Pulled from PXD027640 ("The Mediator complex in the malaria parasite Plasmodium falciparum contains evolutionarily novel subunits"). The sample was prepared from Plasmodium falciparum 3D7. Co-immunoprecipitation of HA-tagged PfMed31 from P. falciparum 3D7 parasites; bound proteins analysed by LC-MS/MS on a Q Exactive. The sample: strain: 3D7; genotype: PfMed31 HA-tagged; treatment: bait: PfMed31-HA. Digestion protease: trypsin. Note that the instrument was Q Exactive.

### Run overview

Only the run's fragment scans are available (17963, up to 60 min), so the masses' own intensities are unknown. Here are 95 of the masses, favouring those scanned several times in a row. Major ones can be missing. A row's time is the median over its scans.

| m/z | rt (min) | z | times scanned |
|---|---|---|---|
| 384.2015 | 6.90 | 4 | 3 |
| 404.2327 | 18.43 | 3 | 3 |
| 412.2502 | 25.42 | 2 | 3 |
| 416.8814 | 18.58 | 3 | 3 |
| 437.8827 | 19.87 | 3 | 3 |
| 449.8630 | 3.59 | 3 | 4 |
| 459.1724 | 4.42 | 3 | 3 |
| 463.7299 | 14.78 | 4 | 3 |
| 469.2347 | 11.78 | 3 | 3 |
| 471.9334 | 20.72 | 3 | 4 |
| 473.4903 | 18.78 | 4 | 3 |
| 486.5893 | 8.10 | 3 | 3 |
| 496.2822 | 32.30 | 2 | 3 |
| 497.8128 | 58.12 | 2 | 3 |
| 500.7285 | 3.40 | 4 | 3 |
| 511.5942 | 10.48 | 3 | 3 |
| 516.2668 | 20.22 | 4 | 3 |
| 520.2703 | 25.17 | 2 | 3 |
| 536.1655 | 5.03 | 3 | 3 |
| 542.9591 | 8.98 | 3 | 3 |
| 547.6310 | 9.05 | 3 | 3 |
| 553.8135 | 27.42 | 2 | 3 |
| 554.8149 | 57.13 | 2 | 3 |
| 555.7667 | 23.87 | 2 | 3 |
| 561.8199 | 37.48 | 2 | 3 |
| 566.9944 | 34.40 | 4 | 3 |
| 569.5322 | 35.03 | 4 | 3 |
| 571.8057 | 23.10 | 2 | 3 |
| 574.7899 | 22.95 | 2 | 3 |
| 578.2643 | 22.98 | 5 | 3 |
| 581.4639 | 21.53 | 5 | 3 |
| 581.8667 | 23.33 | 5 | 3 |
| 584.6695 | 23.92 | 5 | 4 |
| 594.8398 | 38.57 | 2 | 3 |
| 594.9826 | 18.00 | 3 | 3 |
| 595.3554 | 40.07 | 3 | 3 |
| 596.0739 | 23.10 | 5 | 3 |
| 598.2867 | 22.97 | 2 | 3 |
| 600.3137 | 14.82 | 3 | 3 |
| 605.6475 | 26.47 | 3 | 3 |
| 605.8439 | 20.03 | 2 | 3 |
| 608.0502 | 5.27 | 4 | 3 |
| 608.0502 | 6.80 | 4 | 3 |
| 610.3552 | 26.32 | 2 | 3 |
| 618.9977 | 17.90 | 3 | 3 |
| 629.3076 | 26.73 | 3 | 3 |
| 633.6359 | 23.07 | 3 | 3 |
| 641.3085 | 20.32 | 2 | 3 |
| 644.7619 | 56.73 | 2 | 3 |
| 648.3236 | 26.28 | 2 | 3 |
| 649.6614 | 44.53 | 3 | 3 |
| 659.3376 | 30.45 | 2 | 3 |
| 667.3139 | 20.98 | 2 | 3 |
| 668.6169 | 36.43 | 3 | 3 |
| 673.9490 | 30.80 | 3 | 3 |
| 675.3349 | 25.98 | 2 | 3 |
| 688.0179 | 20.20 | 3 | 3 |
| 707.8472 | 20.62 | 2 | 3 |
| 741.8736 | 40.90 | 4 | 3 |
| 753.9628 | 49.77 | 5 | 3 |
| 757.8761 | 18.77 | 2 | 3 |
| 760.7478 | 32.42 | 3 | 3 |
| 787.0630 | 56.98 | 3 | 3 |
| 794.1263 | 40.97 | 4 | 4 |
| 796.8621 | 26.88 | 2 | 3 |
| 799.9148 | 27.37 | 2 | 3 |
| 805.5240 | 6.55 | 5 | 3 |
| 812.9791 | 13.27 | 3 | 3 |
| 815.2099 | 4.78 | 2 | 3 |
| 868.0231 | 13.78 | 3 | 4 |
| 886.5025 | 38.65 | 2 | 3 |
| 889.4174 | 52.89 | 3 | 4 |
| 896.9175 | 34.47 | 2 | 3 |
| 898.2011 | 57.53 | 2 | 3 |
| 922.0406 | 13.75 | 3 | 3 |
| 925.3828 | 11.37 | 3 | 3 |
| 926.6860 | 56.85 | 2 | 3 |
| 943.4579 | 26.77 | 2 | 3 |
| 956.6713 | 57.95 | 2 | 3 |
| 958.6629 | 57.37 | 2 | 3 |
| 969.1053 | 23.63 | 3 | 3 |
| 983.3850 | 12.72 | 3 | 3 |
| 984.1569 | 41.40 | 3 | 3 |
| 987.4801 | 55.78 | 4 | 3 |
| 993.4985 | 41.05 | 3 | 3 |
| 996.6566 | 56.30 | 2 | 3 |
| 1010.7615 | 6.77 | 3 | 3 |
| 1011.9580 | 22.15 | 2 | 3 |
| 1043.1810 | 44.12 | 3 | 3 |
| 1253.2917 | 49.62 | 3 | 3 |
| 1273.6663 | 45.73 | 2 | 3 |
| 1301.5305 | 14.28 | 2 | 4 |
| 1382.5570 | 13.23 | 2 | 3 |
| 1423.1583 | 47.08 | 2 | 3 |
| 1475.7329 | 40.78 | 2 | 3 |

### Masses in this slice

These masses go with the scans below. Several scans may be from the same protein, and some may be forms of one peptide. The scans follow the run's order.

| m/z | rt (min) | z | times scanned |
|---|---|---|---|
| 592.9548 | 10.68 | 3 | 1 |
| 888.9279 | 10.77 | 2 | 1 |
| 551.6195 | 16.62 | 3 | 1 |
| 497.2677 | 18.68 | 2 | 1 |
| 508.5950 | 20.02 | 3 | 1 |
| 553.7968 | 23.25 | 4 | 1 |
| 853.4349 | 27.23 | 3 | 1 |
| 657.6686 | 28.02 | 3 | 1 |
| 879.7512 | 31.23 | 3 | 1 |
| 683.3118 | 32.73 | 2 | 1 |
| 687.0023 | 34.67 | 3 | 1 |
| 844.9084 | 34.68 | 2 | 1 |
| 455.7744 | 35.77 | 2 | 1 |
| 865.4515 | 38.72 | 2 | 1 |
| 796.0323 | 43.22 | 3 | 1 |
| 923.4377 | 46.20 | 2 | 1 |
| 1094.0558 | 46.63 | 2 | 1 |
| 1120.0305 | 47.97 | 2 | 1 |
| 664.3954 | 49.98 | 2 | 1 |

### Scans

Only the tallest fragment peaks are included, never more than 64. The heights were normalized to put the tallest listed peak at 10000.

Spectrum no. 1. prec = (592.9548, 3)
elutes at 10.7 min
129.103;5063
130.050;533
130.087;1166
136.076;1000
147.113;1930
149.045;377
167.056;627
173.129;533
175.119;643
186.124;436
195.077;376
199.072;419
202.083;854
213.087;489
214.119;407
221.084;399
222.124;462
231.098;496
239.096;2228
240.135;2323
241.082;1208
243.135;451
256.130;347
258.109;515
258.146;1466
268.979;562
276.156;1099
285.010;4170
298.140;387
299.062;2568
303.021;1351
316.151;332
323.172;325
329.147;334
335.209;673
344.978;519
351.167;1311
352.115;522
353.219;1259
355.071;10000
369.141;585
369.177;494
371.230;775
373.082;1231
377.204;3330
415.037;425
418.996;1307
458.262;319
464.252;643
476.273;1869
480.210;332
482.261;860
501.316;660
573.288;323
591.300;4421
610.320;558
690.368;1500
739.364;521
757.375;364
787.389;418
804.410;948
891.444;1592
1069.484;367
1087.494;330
First choice: EKIEQEESNVDVTEK
P(correct): 0.99
Source protein: Eukaryotic translation initiation factor 3 subunit A (PF3D7_1212700, Q8I5S6)
Assigned peaks:
y1-H2O 129.10
y1-NH3 130.09
y1 147.11
b2-H2O 240.14
b2 258.15
y2 276.16
int(DVT-H2O) 298.14
int(DVT) 316.15
int(NVD) 329.15
b3-H2O 353.22
b3 371.23
y3 377.20
y4-H2O 458.26
y4 476.27
b4-H2O 482.26
y5-H2O 573.29
y5 591.30
b5-H2O 610.32
y6 690.37
b6-H2O 739.36
b6 757.38
y7-NH3 787.39
y7 804.41
y8 891.44
b9-H2O 1069.48
b9 1087.49

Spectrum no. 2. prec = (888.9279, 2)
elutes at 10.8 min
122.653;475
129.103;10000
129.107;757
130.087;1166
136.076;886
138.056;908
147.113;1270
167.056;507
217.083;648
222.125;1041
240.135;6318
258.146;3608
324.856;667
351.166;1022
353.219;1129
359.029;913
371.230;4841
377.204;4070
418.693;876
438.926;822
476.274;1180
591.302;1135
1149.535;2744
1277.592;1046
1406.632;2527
The same neutral mass as scan 1, in a different charge state and at about the same time. Shared peaks include scan 1's b2, b3, y1, y3, y4 and y5.
First choice: EKIEQEESNVDVTEK
P(correct): 0.99
Source protein: Eukaryotic translation initiation factor 3 subunit A (PF3D7_1212700, Q8I5S6)
Assigned peaks:
y1-H2O 129.10
y1-NH3 130.09
y1 147.11
int(ES) 217.08
b2-H2O 240.14
b2 258.15
b3-H2O 353.22
b3 371.23
y3 377.20
y4 476.27
y5 591.30
y10 1149.54
y11 1277.59
y12 1406.63

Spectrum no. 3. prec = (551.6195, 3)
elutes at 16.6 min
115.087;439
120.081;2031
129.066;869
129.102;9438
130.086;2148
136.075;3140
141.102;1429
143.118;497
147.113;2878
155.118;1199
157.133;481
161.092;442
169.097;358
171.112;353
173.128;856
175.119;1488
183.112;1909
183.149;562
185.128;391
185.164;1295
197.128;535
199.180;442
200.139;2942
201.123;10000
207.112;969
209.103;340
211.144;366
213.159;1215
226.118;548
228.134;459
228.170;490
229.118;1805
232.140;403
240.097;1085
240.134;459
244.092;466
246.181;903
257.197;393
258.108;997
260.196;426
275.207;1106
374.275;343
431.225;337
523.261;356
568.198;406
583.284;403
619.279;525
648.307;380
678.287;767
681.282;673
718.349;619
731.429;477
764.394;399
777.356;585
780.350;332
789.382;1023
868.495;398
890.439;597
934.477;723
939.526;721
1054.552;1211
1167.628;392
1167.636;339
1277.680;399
First choice: DLEQIDAHDEIVKK
P(correct): 0.99
Source protein: Regulator of chromosome condensation, putative (PF3D7_0711500, C0H4M6)
Assigned peaks:
y1-H2O 129.10
y1-NH3 130.09
y1 147.11
a2 201.12
b2 229.12
y2-H2O 257.20
y2 275.21
y3 374.28
y6 731.43
y7 868.50
y8 939.53
y9 1054.55
y10 1167.64
y11-H2O 1277.68

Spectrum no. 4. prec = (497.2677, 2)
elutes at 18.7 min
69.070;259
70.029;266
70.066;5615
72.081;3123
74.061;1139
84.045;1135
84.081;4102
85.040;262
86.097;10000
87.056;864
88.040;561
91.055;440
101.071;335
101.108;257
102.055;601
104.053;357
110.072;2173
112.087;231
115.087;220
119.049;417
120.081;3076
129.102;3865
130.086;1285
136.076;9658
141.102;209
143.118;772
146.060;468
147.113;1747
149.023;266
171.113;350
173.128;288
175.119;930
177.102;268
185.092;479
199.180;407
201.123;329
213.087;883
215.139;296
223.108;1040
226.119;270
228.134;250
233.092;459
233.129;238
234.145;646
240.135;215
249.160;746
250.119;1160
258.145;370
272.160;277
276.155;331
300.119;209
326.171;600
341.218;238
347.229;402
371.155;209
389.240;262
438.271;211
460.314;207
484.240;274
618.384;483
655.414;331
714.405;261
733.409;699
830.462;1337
First choice: YPDSALLSK
P(correct): 0.99
Source protein: Translocon component PTEX88 (PF3D7_1105600, Q8IIU7)
Assigned peaks:
imm P 70.07
imm K-NH3 84.08
imm L/I 86.10
imm D 88.04
imm K 101.11
y1-H2O 129.10
y1-NH3 130.09
imm Y 136.08
y1 147.11
int(LS-CO) 173.13
int(PD-CO) 185.09
int(LS) 201.12
int(PD) 213.09
a2 233.13
y2 234.15
int(SAL) 272.16
int(PDS) 300.12
y3 347.23
int(PDSA) 371.16
y4 460.31
int(PDSAL) 484.24
y6 618.38
y7 733.41
y8 830.46

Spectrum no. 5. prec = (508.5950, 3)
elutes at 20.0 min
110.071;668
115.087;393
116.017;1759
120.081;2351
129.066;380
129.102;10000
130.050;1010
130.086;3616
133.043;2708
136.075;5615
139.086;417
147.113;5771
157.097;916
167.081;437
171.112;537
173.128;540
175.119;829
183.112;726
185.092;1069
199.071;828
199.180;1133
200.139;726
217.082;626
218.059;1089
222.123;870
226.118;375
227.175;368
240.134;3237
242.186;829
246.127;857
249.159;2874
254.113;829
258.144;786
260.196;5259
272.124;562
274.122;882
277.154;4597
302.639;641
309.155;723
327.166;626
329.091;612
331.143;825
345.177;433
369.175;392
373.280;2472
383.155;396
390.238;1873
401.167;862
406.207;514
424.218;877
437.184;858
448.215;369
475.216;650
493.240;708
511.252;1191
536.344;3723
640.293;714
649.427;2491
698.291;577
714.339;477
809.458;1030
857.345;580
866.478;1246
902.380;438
First choice: EKPSSEGC[Carbamidomethyl]LYLLK
P(correct): 0.98
Source protein: Translocon component PTEX88 (PF3D7_1105600, Q8IIU7)
Assigned peaks:
y1-H2O 129.10
y1-NH3 130.09
imm C(cam) 133.04
imm Y 136.08
y1 147.11
int(PS-CO) 157.10
int(PS-H2O) 167.08
int(PS) 185.09
int(SE-H2O) 199.07
int(LL-CO) 199.18
int(SE) 217.08
int(GC[Carbamidomethyl]) 218.06
int(LL) 227.18
b2-H2O 240.13
y2-H2O 242.19
int(C[Carbamidomethyl]L-CO) 246.13
int(LY-CO) 249.16
int(PSS-H2O) 254.11
b2 258.14
y2 260.20
int(PSS) 272.12
int(C[Carbamidomethyl]L) 274.12
int(LY) 277.15
int(GC[Carbamidomethyl]L) 331.14
y3 373.28
int(LYL) 390.24
int(PSSE) 401.17
b4-H2O 424.22
int(C[Carbamidomethyl]LY) 437.18
b5-H2O 511.25
y4 536.34
b6-H2O 640.29
y5 649.43
y6 809.46
b8-H2O 857.35
y7 866.48

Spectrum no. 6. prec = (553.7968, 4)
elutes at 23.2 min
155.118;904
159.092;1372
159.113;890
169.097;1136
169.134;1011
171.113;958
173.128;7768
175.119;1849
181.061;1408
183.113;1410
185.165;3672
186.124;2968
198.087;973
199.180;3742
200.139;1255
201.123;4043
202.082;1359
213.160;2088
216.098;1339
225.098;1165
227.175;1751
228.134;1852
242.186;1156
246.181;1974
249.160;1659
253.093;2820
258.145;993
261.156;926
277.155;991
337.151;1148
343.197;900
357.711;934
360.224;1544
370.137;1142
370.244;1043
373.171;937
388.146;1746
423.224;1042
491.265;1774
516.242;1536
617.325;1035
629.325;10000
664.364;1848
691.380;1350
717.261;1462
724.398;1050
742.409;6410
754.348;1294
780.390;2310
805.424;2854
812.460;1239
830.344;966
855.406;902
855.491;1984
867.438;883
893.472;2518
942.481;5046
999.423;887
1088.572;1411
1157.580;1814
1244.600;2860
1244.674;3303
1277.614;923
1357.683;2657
First choice: IKQSGDILLSSQHNSLMNVK
P(correct): 0.99
Source protein: Translocon component PTEX88 (PF3D7_1105600, Q8IIU7)
Assigned peaks:
b2 242.19
y2 246.18
y3-NH3 343.20
y3 360.22
b3 370.24
int(SGDI) 373.17
int(QSGD) 388.15
y4 491.27
b6 629.33
y6 691.38
b7-H2O 724.40
b7 742.41
y7 805.42
b8 855.49
y8 942.48
y10 1157.58
y11 1244.60
y12 1357.68

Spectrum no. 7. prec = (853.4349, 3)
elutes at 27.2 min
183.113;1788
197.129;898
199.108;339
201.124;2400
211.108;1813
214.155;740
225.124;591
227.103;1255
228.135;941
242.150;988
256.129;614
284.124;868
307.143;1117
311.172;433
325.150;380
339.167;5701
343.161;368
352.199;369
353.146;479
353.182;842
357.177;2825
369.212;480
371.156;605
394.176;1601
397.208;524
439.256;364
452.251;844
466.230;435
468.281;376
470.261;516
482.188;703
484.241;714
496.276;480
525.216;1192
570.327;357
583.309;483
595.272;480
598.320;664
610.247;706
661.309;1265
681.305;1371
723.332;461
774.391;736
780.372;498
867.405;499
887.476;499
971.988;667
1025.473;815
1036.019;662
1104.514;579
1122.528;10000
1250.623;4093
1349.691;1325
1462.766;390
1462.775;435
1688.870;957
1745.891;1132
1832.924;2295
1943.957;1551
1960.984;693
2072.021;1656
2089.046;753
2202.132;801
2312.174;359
First choice: no peptide assigned

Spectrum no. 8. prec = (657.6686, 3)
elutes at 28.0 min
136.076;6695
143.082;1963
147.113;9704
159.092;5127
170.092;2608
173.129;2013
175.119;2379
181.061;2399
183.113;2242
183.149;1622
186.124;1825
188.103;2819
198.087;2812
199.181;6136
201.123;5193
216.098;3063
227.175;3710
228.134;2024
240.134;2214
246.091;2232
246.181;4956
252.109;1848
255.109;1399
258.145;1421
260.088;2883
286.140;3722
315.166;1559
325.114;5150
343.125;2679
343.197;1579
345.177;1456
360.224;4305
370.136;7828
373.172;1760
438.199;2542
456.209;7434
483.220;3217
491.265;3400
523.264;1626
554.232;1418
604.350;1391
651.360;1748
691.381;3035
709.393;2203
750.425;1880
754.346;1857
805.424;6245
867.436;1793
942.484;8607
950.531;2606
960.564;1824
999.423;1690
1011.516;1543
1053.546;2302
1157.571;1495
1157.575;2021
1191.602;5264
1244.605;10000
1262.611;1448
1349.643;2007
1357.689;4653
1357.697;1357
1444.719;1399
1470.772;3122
Relative to scan 6, this peptide measures about 241.17 Da lighter. The peaks in common include that scan's y3, y4, y6, y7, y8, y10, y11 and y12.
First choice: QSGDILLSSQHNSLMNVK
P(correct): 0.99
Source protein: Translocon component PTEX88 (PF3D7_1105600, Q8IIU7)
Assigned peaks:
y1 147.11
int(LS-CO) 173.13
int(LS-H2O) 183.11
a2 188.10
b2-H2O 198.09
int(IL-CO) 199.18
int(LS) 201.12
b2 216.10
int(IL) 227.18
int(MN) 246.09
y2 246.18
int(HN) 252.11
b3-H2O 255.11
int(SGD) 260.09
int(GDI) 286.14
int(NSL) 315.17
y3-NH3 343.20
y3 360.22
b4-H2O 370.14
int(SGDI) 373.17
b5-H2O 483.22
y4 491.27
y5 604.35
y6 691.38
b7-H2O 709.39
y7 805.42
y8 942.48
b10-H2O 1011.52
y10 1157.58
y11 1244.61
b12-H2O 1262.61
b13-H2O 1349.64
y12 1357.69
y13 1470.77

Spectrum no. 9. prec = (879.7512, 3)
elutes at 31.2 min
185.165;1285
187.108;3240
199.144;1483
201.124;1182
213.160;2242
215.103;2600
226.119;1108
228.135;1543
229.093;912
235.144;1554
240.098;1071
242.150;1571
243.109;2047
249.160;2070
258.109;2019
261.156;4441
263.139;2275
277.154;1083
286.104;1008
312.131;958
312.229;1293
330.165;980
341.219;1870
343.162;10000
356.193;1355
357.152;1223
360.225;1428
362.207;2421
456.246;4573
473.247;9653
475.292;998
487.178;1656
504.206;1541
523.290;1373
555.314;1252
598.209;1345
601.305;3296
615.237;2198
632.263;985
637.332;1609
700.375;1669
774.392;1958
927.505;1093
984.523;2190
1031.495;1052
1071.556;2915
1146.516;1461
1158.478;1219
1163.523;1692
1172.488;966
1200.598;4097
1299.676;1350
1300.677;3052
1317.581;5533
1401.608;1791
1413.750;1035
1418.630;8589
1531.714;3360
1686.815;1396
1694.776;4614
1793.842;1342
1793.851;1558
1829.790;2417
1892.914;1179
First choice: SSTNNQIVVYITGNDEQHNYVNK
P(correct): 0.90
Source protein: Translocon component PTEX88 (PF3D7_1105600, Q8IIU7)
Assigned peaks:
b3-H2O 258.11
y2 261.16
int(IVV) 312.23
int(QIV) 341.22
int(NQI) 356.19
int(NNQ) 357.15
y3 360.23
int(VVY) 362.21
int(IVVY) 475.29
b5-NH3 487.18
b5 504.21
y4 523.29
b6-NH3 615.24
b6 632.26
y5 637.33
y6 774.39
y8 1031.50
y9 1146.52
y11 1317.58
y12-NH3 1401.61
y12 1418.63
y13 1531.71
y14 1694.78
y15 1793.84
y16 1892.91

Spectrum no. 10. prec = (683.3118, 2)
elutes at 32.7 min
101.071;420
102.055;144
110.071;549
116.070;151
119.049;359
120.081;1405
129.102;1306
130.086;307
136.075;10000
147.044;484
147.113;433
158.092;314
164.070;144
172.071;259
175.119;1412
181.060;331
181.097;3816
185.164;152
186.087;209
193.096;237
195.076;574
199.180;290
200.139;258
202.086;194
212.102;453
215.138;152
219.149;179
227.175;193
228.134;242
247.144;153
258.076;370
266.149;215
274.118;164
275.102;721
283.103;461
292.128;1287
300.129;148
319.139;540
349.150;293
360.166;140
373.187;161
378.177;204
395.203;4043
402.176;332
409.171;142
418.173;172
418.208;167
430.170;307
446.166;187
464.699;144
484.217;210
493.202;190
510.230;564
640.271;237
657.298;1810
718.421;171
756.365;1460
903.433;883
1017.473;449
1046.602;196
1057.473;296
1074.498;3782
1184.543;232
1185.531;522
First choice: YQGNFVFDGYR
P(correct): 0.99
Source protein: Translocon component PTEX88 (PF3D7_1105600, Q8IIU7)
Assigned peaks:
imm Q 101.07
imm F 120.08
imm Y 136.08
y1-NH3 158.09
int(GN) 172.07
y1 175.12
int(QG) 186.09
int(FV-CO) 219.15
int(FV) 247.14
b2-H2O 274.12
b2-NH3 275.10
b2 292.13
int(QGN) 300.13
int(GNF) 319.14
b3 349.15
y3-NH3 378.18
y3 395.20
int(GNFV) 418.21
b4-NH3 446.17
y4-NH3 493.20
y4 510.23
y5-NH3 640.27
y5 657.30
y6 756.37
y7 903.43
y8 1017.47
y9-NH3 1057.47
y9 1074.50
y10-H2O 1184.54
y10-NH3 1185.53

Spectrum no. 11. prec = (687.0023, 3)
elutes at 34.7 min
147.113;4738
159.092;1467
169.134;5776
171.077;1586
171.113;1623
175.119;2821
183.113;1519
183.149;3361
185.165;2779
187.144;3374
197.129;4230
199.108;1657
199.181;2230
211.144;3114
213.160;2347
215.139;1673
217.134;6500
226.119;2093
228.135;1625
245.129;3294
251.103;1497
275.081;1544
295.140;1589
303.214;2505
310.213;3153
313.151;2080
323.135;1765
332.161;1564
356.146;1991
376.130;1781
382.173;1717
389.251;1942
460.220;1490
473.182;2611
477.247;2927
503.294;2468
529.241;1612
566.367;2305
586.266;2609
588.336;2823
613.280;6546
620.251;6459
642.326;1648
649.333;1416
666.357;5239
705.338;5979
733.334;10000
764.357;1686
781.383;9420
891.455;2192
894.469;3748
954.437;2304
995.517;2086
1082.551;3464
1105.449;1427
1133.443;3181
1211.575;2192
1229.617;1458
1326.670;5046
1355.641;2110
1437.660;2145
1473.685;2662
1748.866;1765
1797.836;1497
First choice: FPTNC[Carbamidomethyl]IPFSTIDYNNKK
P(correct): 0.99
Source protein: Translocon component PTEX88 (PF3D7_1105600, Q8IIU7)
Assigned peaks:
y1 147.11
a2 217.13
b2 245.13
int(PTN-H2O) 295.14
int(PTN) 313.15
int(PFS) 332.16
int(TNC[Carbamidomethyl]) 376.13
y3 389.25
b4 460.22
int(PTNC[Carbamidomethyl]) 473.18
y4 503.29
int(PTNC[Carbamidomethyl]I) 586.27
b5 620.25
y5-NH3 649.33
y5 666.36
a6 705.34
b6 733.33
y6-NH3 764.36
y6 781.38
y7 894.47
y8 995.52
y9 1082.55
y10 1229.62
y11 1326.67
y15-NH3 1797.84

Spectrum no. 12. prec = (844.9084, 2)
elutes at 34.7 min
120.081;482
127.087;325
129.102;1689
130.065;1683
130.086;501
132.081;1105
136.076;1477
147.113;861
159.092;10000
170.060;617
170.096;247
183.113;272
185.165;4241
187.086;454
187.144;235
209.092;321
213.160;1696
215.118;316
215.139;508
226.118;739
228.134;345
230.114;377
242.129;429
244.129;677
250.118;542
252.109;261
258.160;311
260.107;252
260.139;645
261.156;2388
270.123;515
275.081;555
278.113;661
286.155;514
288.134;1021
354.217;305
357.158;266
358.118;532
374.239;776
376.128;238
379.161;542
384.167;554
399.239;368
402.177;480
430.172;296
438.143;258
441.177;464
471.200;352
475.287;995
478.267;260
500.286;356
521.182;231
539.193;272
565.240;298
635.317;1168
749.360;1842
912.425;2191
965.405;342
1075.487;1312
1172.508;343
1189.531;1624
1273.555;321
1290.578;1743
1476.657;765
First choice: IVWTNYYNC[Carbamidomethyl]TINK
P(correct): 0.99
Source protein: Translocon component PTEX88 (PF3D7_1105600, Q8IIU7)
Assigned peaks:
y1-H2O 129.10
y1-NH3 130.09
imm Y 136.08
y1 147.11
imm W 159.09
a2 185.17
int(TI-CO) 187.14
b2 213.16
int(TI) 215.14
int(IN) 228.13
y2-NH3 244.13
int(NY-CO) 250.12
int(VW-CO) 258.16
int(WT-CO) 260.14
y2 261.16
int(WT-H2O) 270.12
int(NC[Carbamidomethyl]) 275.08
int(NY) 278.11
int(VW) 286.16
int(WT) 288.13
int(NC[Carbamidomethyl]T-H2O) 358.12
y3 374.24
int(NC[Carbamidomethyl]T) 376.13
int(TNY) 379.16
int(WTN-H2O) 384.17
b3 399.24
int(WTN) 402.18
int(YNC[Carbamidomethyl]) 438.14
int(NYY) 441.18
y4 475.29
b4 500.29
int(YNC[Carbamidomethyl]T) 539.19
int(WTNY) 565.24
y5 635.32
y6 749.36
y7 912.43
y8 1075.49
y9-NH3 1172.51
y9 1189.53
y10-NH3 1273.56
y10 1290.58
y11 1476.66

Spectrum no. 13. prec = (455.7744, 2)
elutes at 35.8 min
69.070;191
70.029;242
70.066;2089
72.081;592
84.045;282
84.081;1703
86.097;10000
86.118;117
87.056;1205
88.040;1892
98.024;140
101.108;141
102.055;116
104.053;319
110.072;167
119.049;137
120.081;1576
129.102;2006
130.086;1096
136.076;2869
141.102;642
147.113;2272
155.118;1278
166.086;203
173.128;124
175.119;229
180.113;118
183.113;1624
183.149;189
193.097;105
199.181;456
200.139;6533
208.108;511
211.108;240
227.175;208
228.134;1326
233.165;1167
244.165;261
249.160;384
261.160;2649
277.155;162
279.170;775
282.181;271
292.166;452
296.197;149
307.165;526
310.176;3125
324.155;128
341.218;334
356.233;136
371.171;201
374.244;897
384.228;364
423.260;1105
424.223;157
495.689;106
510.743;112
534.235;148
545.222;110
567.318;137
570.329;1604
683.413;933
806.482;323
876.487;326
First choice: NLIFLYK
P(correct): 0.99
Source protein: Translocon component PTEX88 (PF3D7_1105600, Q8IIU7)
Assigned peaks:
imm K-NH3 84.08
imm L/I 86.10
a1 87.06
imm K 101.11
imm F 120.08
y1-H2O 129.10
y1-NH3 130.09
imm Y 136.08
y1 147.11
int(LI-CO) 199.18
a2 200.14
b2-NH3 211.11
int(LI) 227.18
b2 228.13
int(IF-CO) 233.17
int(IF) 261.16
y4-NH3++ 277.16
y2-H2O 292.17
y2 310.18
b3 341.22
int(LIF) 374.24
y3 423.26
int(FLY) 424.22
y4 570.33
y5 683.41

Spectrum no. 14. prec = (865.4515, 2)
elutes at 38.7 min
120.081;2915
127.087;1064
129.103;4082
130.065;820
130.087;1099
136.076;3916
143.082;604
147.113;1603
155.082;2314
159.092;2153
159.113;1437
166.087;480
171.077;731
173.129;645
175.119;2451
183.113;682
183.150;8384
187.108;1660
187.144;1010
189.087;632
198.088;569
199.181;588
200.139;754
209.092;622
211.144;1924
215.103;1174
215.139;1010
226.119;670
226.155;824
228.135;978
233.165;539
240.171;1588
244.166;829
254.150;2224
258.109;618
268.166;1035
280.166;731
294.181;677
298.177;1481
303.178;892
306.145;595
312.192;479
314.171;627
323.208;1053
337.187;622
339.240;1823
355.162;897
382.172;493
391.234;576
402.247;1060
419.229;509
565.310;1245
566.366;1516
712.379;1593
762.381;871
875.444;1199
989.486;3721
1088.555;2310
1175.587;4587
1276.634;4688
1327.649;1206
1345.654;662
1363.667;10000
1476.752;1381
First choice: VGPISTSVNYFYVQR
P(correct): 0.99
Source protein: Translocon component PTEX88 (PF3D7_1105600, Q8IIU7)
Assigned peaks:
imm F 120.08
int(GP-CO) 127.09
a2 129.10
imm Y 136.08
int(GP) 155.08
int(SV-CO) 159.11
int(ST-H2O) 171.08
y1 175.12
int(PI-CO) 183.15
int(SV) 187.11
int(ST) 189.09
int(VQ-CO) 200.14
int(PI) 211.14
a3 226.16
int(VQ) 228.14
b3 254.15
int(GPI) 268.17
int(PIS-H2O) 280.17
int(PIS) 298.18
y2 303.18
y3 402.25
y4 565.31
y5 712.38
y6 875.44
y7 989.49
y8 1088.56
y9 1175.59
y10 1276.63
y11-H2O 1345.65
y11 1363.67
y12 1476.75

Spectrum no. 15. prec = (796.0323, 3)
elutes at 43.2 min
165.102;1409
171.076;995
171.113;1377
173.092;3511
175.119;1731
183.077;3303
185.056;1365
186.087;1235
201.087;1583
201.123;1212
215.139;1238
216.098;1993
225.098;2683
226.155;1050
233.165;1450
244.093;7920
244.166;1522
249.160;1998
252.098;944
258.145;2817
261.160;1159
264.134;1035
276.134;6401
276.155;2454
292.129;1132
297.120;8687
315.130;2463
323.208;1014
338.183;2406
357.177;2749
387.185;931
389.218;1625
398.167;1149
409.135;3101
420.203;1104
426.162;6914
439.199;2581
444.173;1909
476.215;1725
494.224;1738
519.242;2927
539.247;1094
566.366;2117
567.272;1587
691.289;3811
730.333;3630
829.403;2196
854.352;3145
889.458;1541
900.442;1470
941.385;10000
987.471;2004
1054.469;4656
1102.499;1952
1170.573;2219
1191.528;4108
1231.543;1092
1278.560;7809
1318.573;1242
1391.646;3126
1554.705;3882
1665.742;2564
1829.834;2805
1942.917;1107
First choice: EANELFQYISHISYGDNEEK
P(correct): 0.99
Source protein: Translocon component PTEX88 (PF3D7_1105600, Q8IIU7)
Assigned peaks:
a2 173.09
b2-H2O 183.08
int(AN) 186.09
b2 201.09
int(IS) 201.12
int(NE-CO) 216.10
int(SH) 225.10
int(LF-CO) 233.17
int(NE) 244.09
y2-H2O 258.15
int(LF) 261.16
int(QY-CO) 264.13
int(FQ) 276.13
y2 276.16
int(QY) 292.13
b3-H2O 297.12
b3 315.13
int(ISH) 338.18
int(NEL) 357.18
y3-H2O 387.19
int(LFQ) 389.22
b4-H2O 426.16
int(FQY) 439.20
b4 444.17
y4 519.24
b5-H2O 539.25
y6 691.29
y7 854.35
y8 941.39
y9 1054.47
y10 1191.53
y11 1278.56
y12 1391.65
y13 1554.71
y14-NH3 1665.74
y15 1829.83
y16 1942.92

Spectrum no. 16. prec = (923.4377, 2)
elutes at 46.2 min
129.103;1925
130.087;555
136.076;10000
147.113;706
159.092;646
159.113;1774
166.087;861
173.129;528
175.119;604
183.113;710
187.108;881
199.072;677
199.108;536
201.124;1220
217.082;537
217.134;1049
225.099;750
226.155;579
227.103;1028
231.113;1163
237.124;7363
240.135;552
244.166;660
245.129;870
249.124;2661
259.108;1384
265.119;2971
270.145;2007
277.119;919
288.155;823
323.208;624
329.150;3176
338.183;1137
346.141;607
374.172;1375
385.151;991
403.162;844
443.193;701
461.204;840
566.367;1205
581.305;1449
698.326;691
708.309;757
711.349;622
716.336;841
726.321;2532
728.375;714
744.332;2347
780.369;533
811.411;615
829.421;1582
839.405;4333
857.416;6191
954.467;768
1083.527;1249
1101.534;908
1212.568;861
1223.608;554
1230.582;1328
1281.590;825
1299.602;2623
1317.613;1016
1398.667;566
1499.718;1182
First choice: EFGSVSHLPFESVTYF
P(correct): 0.99
Source protein: Serine/threonine-protein phosphatase PGAM5, mitochondrial (PF3D7_0413500, Q8I1V2)
Assigned peaks:
imm Y 136.08
int(SV-CO) 159.11
y1 166.09
int(VT-CO) 173.13
int(VT-H2O) 183.11
int(SV) 187.11
int(ES-H2O) 199.07
int(VT) 201.12
int(ES) 217.08
int(PF-CO) 217.13
int(SH) 225.10
int(TY-CO) 237.12
int(PF) 245.13
a2 249.12
b2-H2O 259.11
int(TY) 265.12
int(SVT-H2O) 270.15
b2 277.12
int(SVT) 288.16
y2 329.15
int(SHL) 338.18
int(PFE) 374.17
b4-H2O 403.16
int(PFES) 461.20
a7 716.34
b7-H2O 726.32
b7 744.33
a8 829.42
b8-H2O 839.41
b8 857.42
b9 954.47
b10-H2O 1083.53
b10 1101.53
b11-H2O 1212.57
b11 1230.58
b12-H2O 1299.60
b12 1317.61
b13-H2O 1398.67
b14-H2O 1499.72

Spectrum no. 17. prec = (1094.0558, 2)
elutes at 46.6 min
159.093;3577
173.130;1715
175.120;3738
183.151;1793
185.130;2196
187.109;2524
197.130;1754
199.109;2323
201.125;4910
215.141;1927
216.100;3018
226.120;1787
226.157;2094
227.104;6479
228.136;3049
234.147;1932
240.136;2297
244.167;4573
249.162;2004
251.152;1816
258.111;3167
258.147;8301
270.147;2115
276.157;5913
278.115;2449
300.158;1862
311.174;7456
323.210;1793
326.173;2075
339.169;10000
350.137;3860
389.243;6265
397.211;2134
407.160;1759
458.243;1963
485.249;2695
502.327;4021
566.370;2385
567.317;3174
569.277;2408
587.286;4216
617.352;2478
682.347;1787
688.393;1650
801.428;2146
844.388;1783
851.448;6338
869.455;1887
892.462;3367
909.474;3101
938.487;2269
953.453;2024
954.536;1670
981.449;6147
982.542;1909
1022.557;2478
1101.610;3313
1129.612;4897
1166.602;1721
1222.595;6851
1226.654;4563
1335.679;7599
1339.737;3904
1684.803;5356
First choice: not identified

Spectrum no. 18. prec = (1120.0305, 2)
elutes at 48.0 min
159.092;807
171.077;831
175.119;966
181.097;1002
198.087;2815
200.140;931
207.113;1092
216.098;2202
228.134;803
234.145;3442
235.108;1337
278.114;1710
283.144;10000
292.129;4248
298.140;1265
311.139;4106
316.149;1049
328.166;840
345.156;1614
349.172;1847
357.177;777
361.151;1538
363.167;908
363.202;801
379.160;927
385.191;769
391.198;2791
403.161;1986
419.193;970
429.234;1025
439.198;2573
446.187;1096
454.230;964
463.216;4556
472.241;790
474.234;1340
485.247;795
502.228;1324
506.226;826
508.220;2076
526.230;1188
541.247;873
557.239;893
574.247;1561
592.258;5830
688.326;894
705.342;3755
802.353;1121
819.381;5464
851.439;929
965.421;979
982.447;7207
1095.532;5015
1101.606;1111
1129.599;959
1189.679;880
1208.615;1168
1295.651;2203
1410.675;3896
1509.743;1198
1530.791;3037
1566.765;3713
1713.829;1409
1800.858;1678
First choice: FYQSFGVDSIIYNIENDSK
P(correct): 0.99
Source protein: Translocon component PTEX88 (PF3D7_1105600, Q8IIU7)
Assigned peaks:
int(QS-H2O) 198.09
int(NI-CO) 200.14
int(SF-CO) 207.11
int(QS) 216.10
int(NI) 228.13
y2 234.15
int(SF) 235.11
int(YN) 278.11
a2 283.14
int(YQ) 292.13
int(DSI-H2O) 298.14
b2 311.14
int(DSI) 316.15
int(QSF-H2O) 345.16
y3 349.17
int(NIE) 357.18
int(YQS-H2O) 361.15
int(QSF) 363.17
int(YQS) 379.16
int(IYN) 391.20
int(FGVD) 419.19
int(DSII) 429.23
b3 439.20
y4-NH3 446.19
y4 463.22
b4-H2O 508.22
b4 526.23
y5-H2O 574.25
y5 592.26
y6 705.34
y7-NH3 802.35
y7 819.38
y8-NH3 965.42
y8 982.45
y9 1095.53
y10 1208.62
y11 1295.65
y12 1410.68
y13 1509.74
y14 1566.77
y15 1713.83
y16 1800.86

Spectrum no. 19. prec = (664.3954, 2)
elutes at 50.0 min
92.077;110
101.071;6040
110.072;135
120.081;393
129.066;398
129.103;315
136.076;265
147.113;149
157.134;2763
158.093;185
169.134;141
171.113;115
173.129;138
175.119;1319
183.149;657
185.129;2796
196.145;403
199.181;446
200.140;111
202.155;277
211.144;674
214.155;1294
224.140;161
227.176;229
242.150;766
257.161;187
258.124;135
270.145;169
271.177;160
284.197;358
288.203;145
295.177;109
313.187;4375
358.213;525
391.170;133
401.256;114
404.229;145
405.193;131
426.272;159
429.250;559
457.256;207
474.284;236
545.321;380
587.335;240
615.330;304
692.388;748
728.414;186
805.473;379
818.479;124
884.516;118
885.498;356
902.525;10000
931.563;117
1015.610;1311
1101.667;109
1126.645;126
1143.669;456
First choice: ALQIPLFAWLR
P(correct): 0.99
Source protein: Serine/threonine-protein phosphatase PGAM5, mitochondrial (PF3D7_0413500, Q8I1V2)
Assigned peaks:
imm Q 101.07
imm F 120.08
a2 157.13
y1-NH3 158.09
y1 175.12
int(IP-CO) 183.15
b2 185.13
int(IP) 211.14
int(LQ-CO) 214.16
int(LQ) 242.15
int(AW) 258.12
y2-NH3 271.18
y2 288.20
b3-H2O 295.18
b3 313.19
int(PLF) 358.21
int(FAW) 405.19
b4 426.27
int(PLFA) 429.25
y3-NH3 457.26
y3 474.28
y4 545.32
int(PLFAW) 615.33
y5 692.39
int(PLFAWL) 728.41
y6 805.47
y7-NH3 885.50
y7 902.53
y8 1015.61
y9-NH3 1126.65
y9 1143.67

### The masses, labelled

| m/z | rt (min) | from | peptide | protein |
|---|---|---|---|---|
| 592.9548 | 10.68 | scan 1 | EKIEQEESNVDVTEK | Eukaryotic translation initiation factor 3 subunit A (Q8I5S6) |
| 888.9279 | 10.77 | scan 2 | EKIEQEESNVDVTEK | Eukaryotic translation initiation factor 3 subunit A (Q8I5S6) |
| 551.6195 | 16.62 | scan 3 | DLEQIDAHDEIVKK | Regulator of chromosome condensation, putative (C0H4M6) |
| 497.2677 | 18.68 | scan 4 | YPDSALLSK | Translocon component PTEX88 (Q8IIU7) |
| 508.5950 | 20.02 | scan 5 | EKPSSEGC[Carbamidomethyl]LYLLK | Translocon component PTEX88 (Q8IIU7) |
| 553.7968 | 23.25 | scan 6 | IKQSGDILLSSQHNSLMNVK | Translocon component PTEX88 (Q8IIU7) |
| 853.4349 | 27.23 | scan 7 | unlabelled | - |
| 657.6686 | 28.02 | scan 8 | QSGDILLSSQHNSLMNVK | Translocon component PTEX88 (Q8IIU7) |
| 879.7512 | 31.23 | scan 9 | SSTNNQIVVYITGNDEQHNYVNK | Translocon component PTEX88 (Q8IIU7) |
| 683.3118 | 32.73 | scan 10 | YQGNFVFDGYR | Translocon component PTEX88 (Q8IIU7) |
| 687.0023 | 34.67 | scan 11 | FPTNC[Carbamidomethyl]IPFSTIDYNNKK | Translocon component PTEX88 (Q8IIU7) |
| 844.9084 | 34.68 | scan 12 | IVWTNYYNC[Carbamidomethyl]TINK | Translocon component PTEX88 (Q8IIU7) |
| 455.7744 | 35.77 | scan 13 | NLIFLYK | Translocon component PTEX88 (Q8IIU7) |
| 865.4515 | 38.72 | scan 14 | VGPISTSVNYFYVQR | Translocon component PTEX88 (Q8IIU7) |
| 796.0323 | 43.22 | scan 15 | EANELFQYISHISYGDNEEK | Translocon component PTEX88 (Q8IIU7) |
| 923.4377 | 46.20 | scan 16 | EFGSVSHLPFESVTYF | Serine/threonine-protein phosphatase PGAM5, mitochondrial (Q8I1V2) |
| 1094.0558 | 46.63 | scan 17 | unlabelled | - |
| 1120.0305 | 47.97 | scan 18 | FYQSFGVDSIIYNIENDSK | Translocon component PTEX88 (Q8IIU7) |
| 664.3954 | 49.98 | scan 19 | ALQIPLFAWLR | Serine/threonine-protein phosphatase PGAM5, mitochondrial (Q8I1V2) |

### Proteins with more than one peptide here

- Scans 4, 5, 6, 8, 9, 10, 11, 12, 13, 14, 15 and 18: 12 peptides of Translocon component PTEX88 (PF3D7_1105600, Q8IIU7). These scans cover residues 23-42, 60-76, 90-96, 321-333, 423-435, 508-518, 567-589, 610-629, 668-682, 692-700 and 753-771 of its 777 residues.
- Scans 16 and 19: 2 peptides of Serine/threonine-protein phosphatase PGAM5, mitochondrial (PF3D7_0413500, Q8I1V2). These scans cover residues 247-257 and 280-295 of its 295 residues.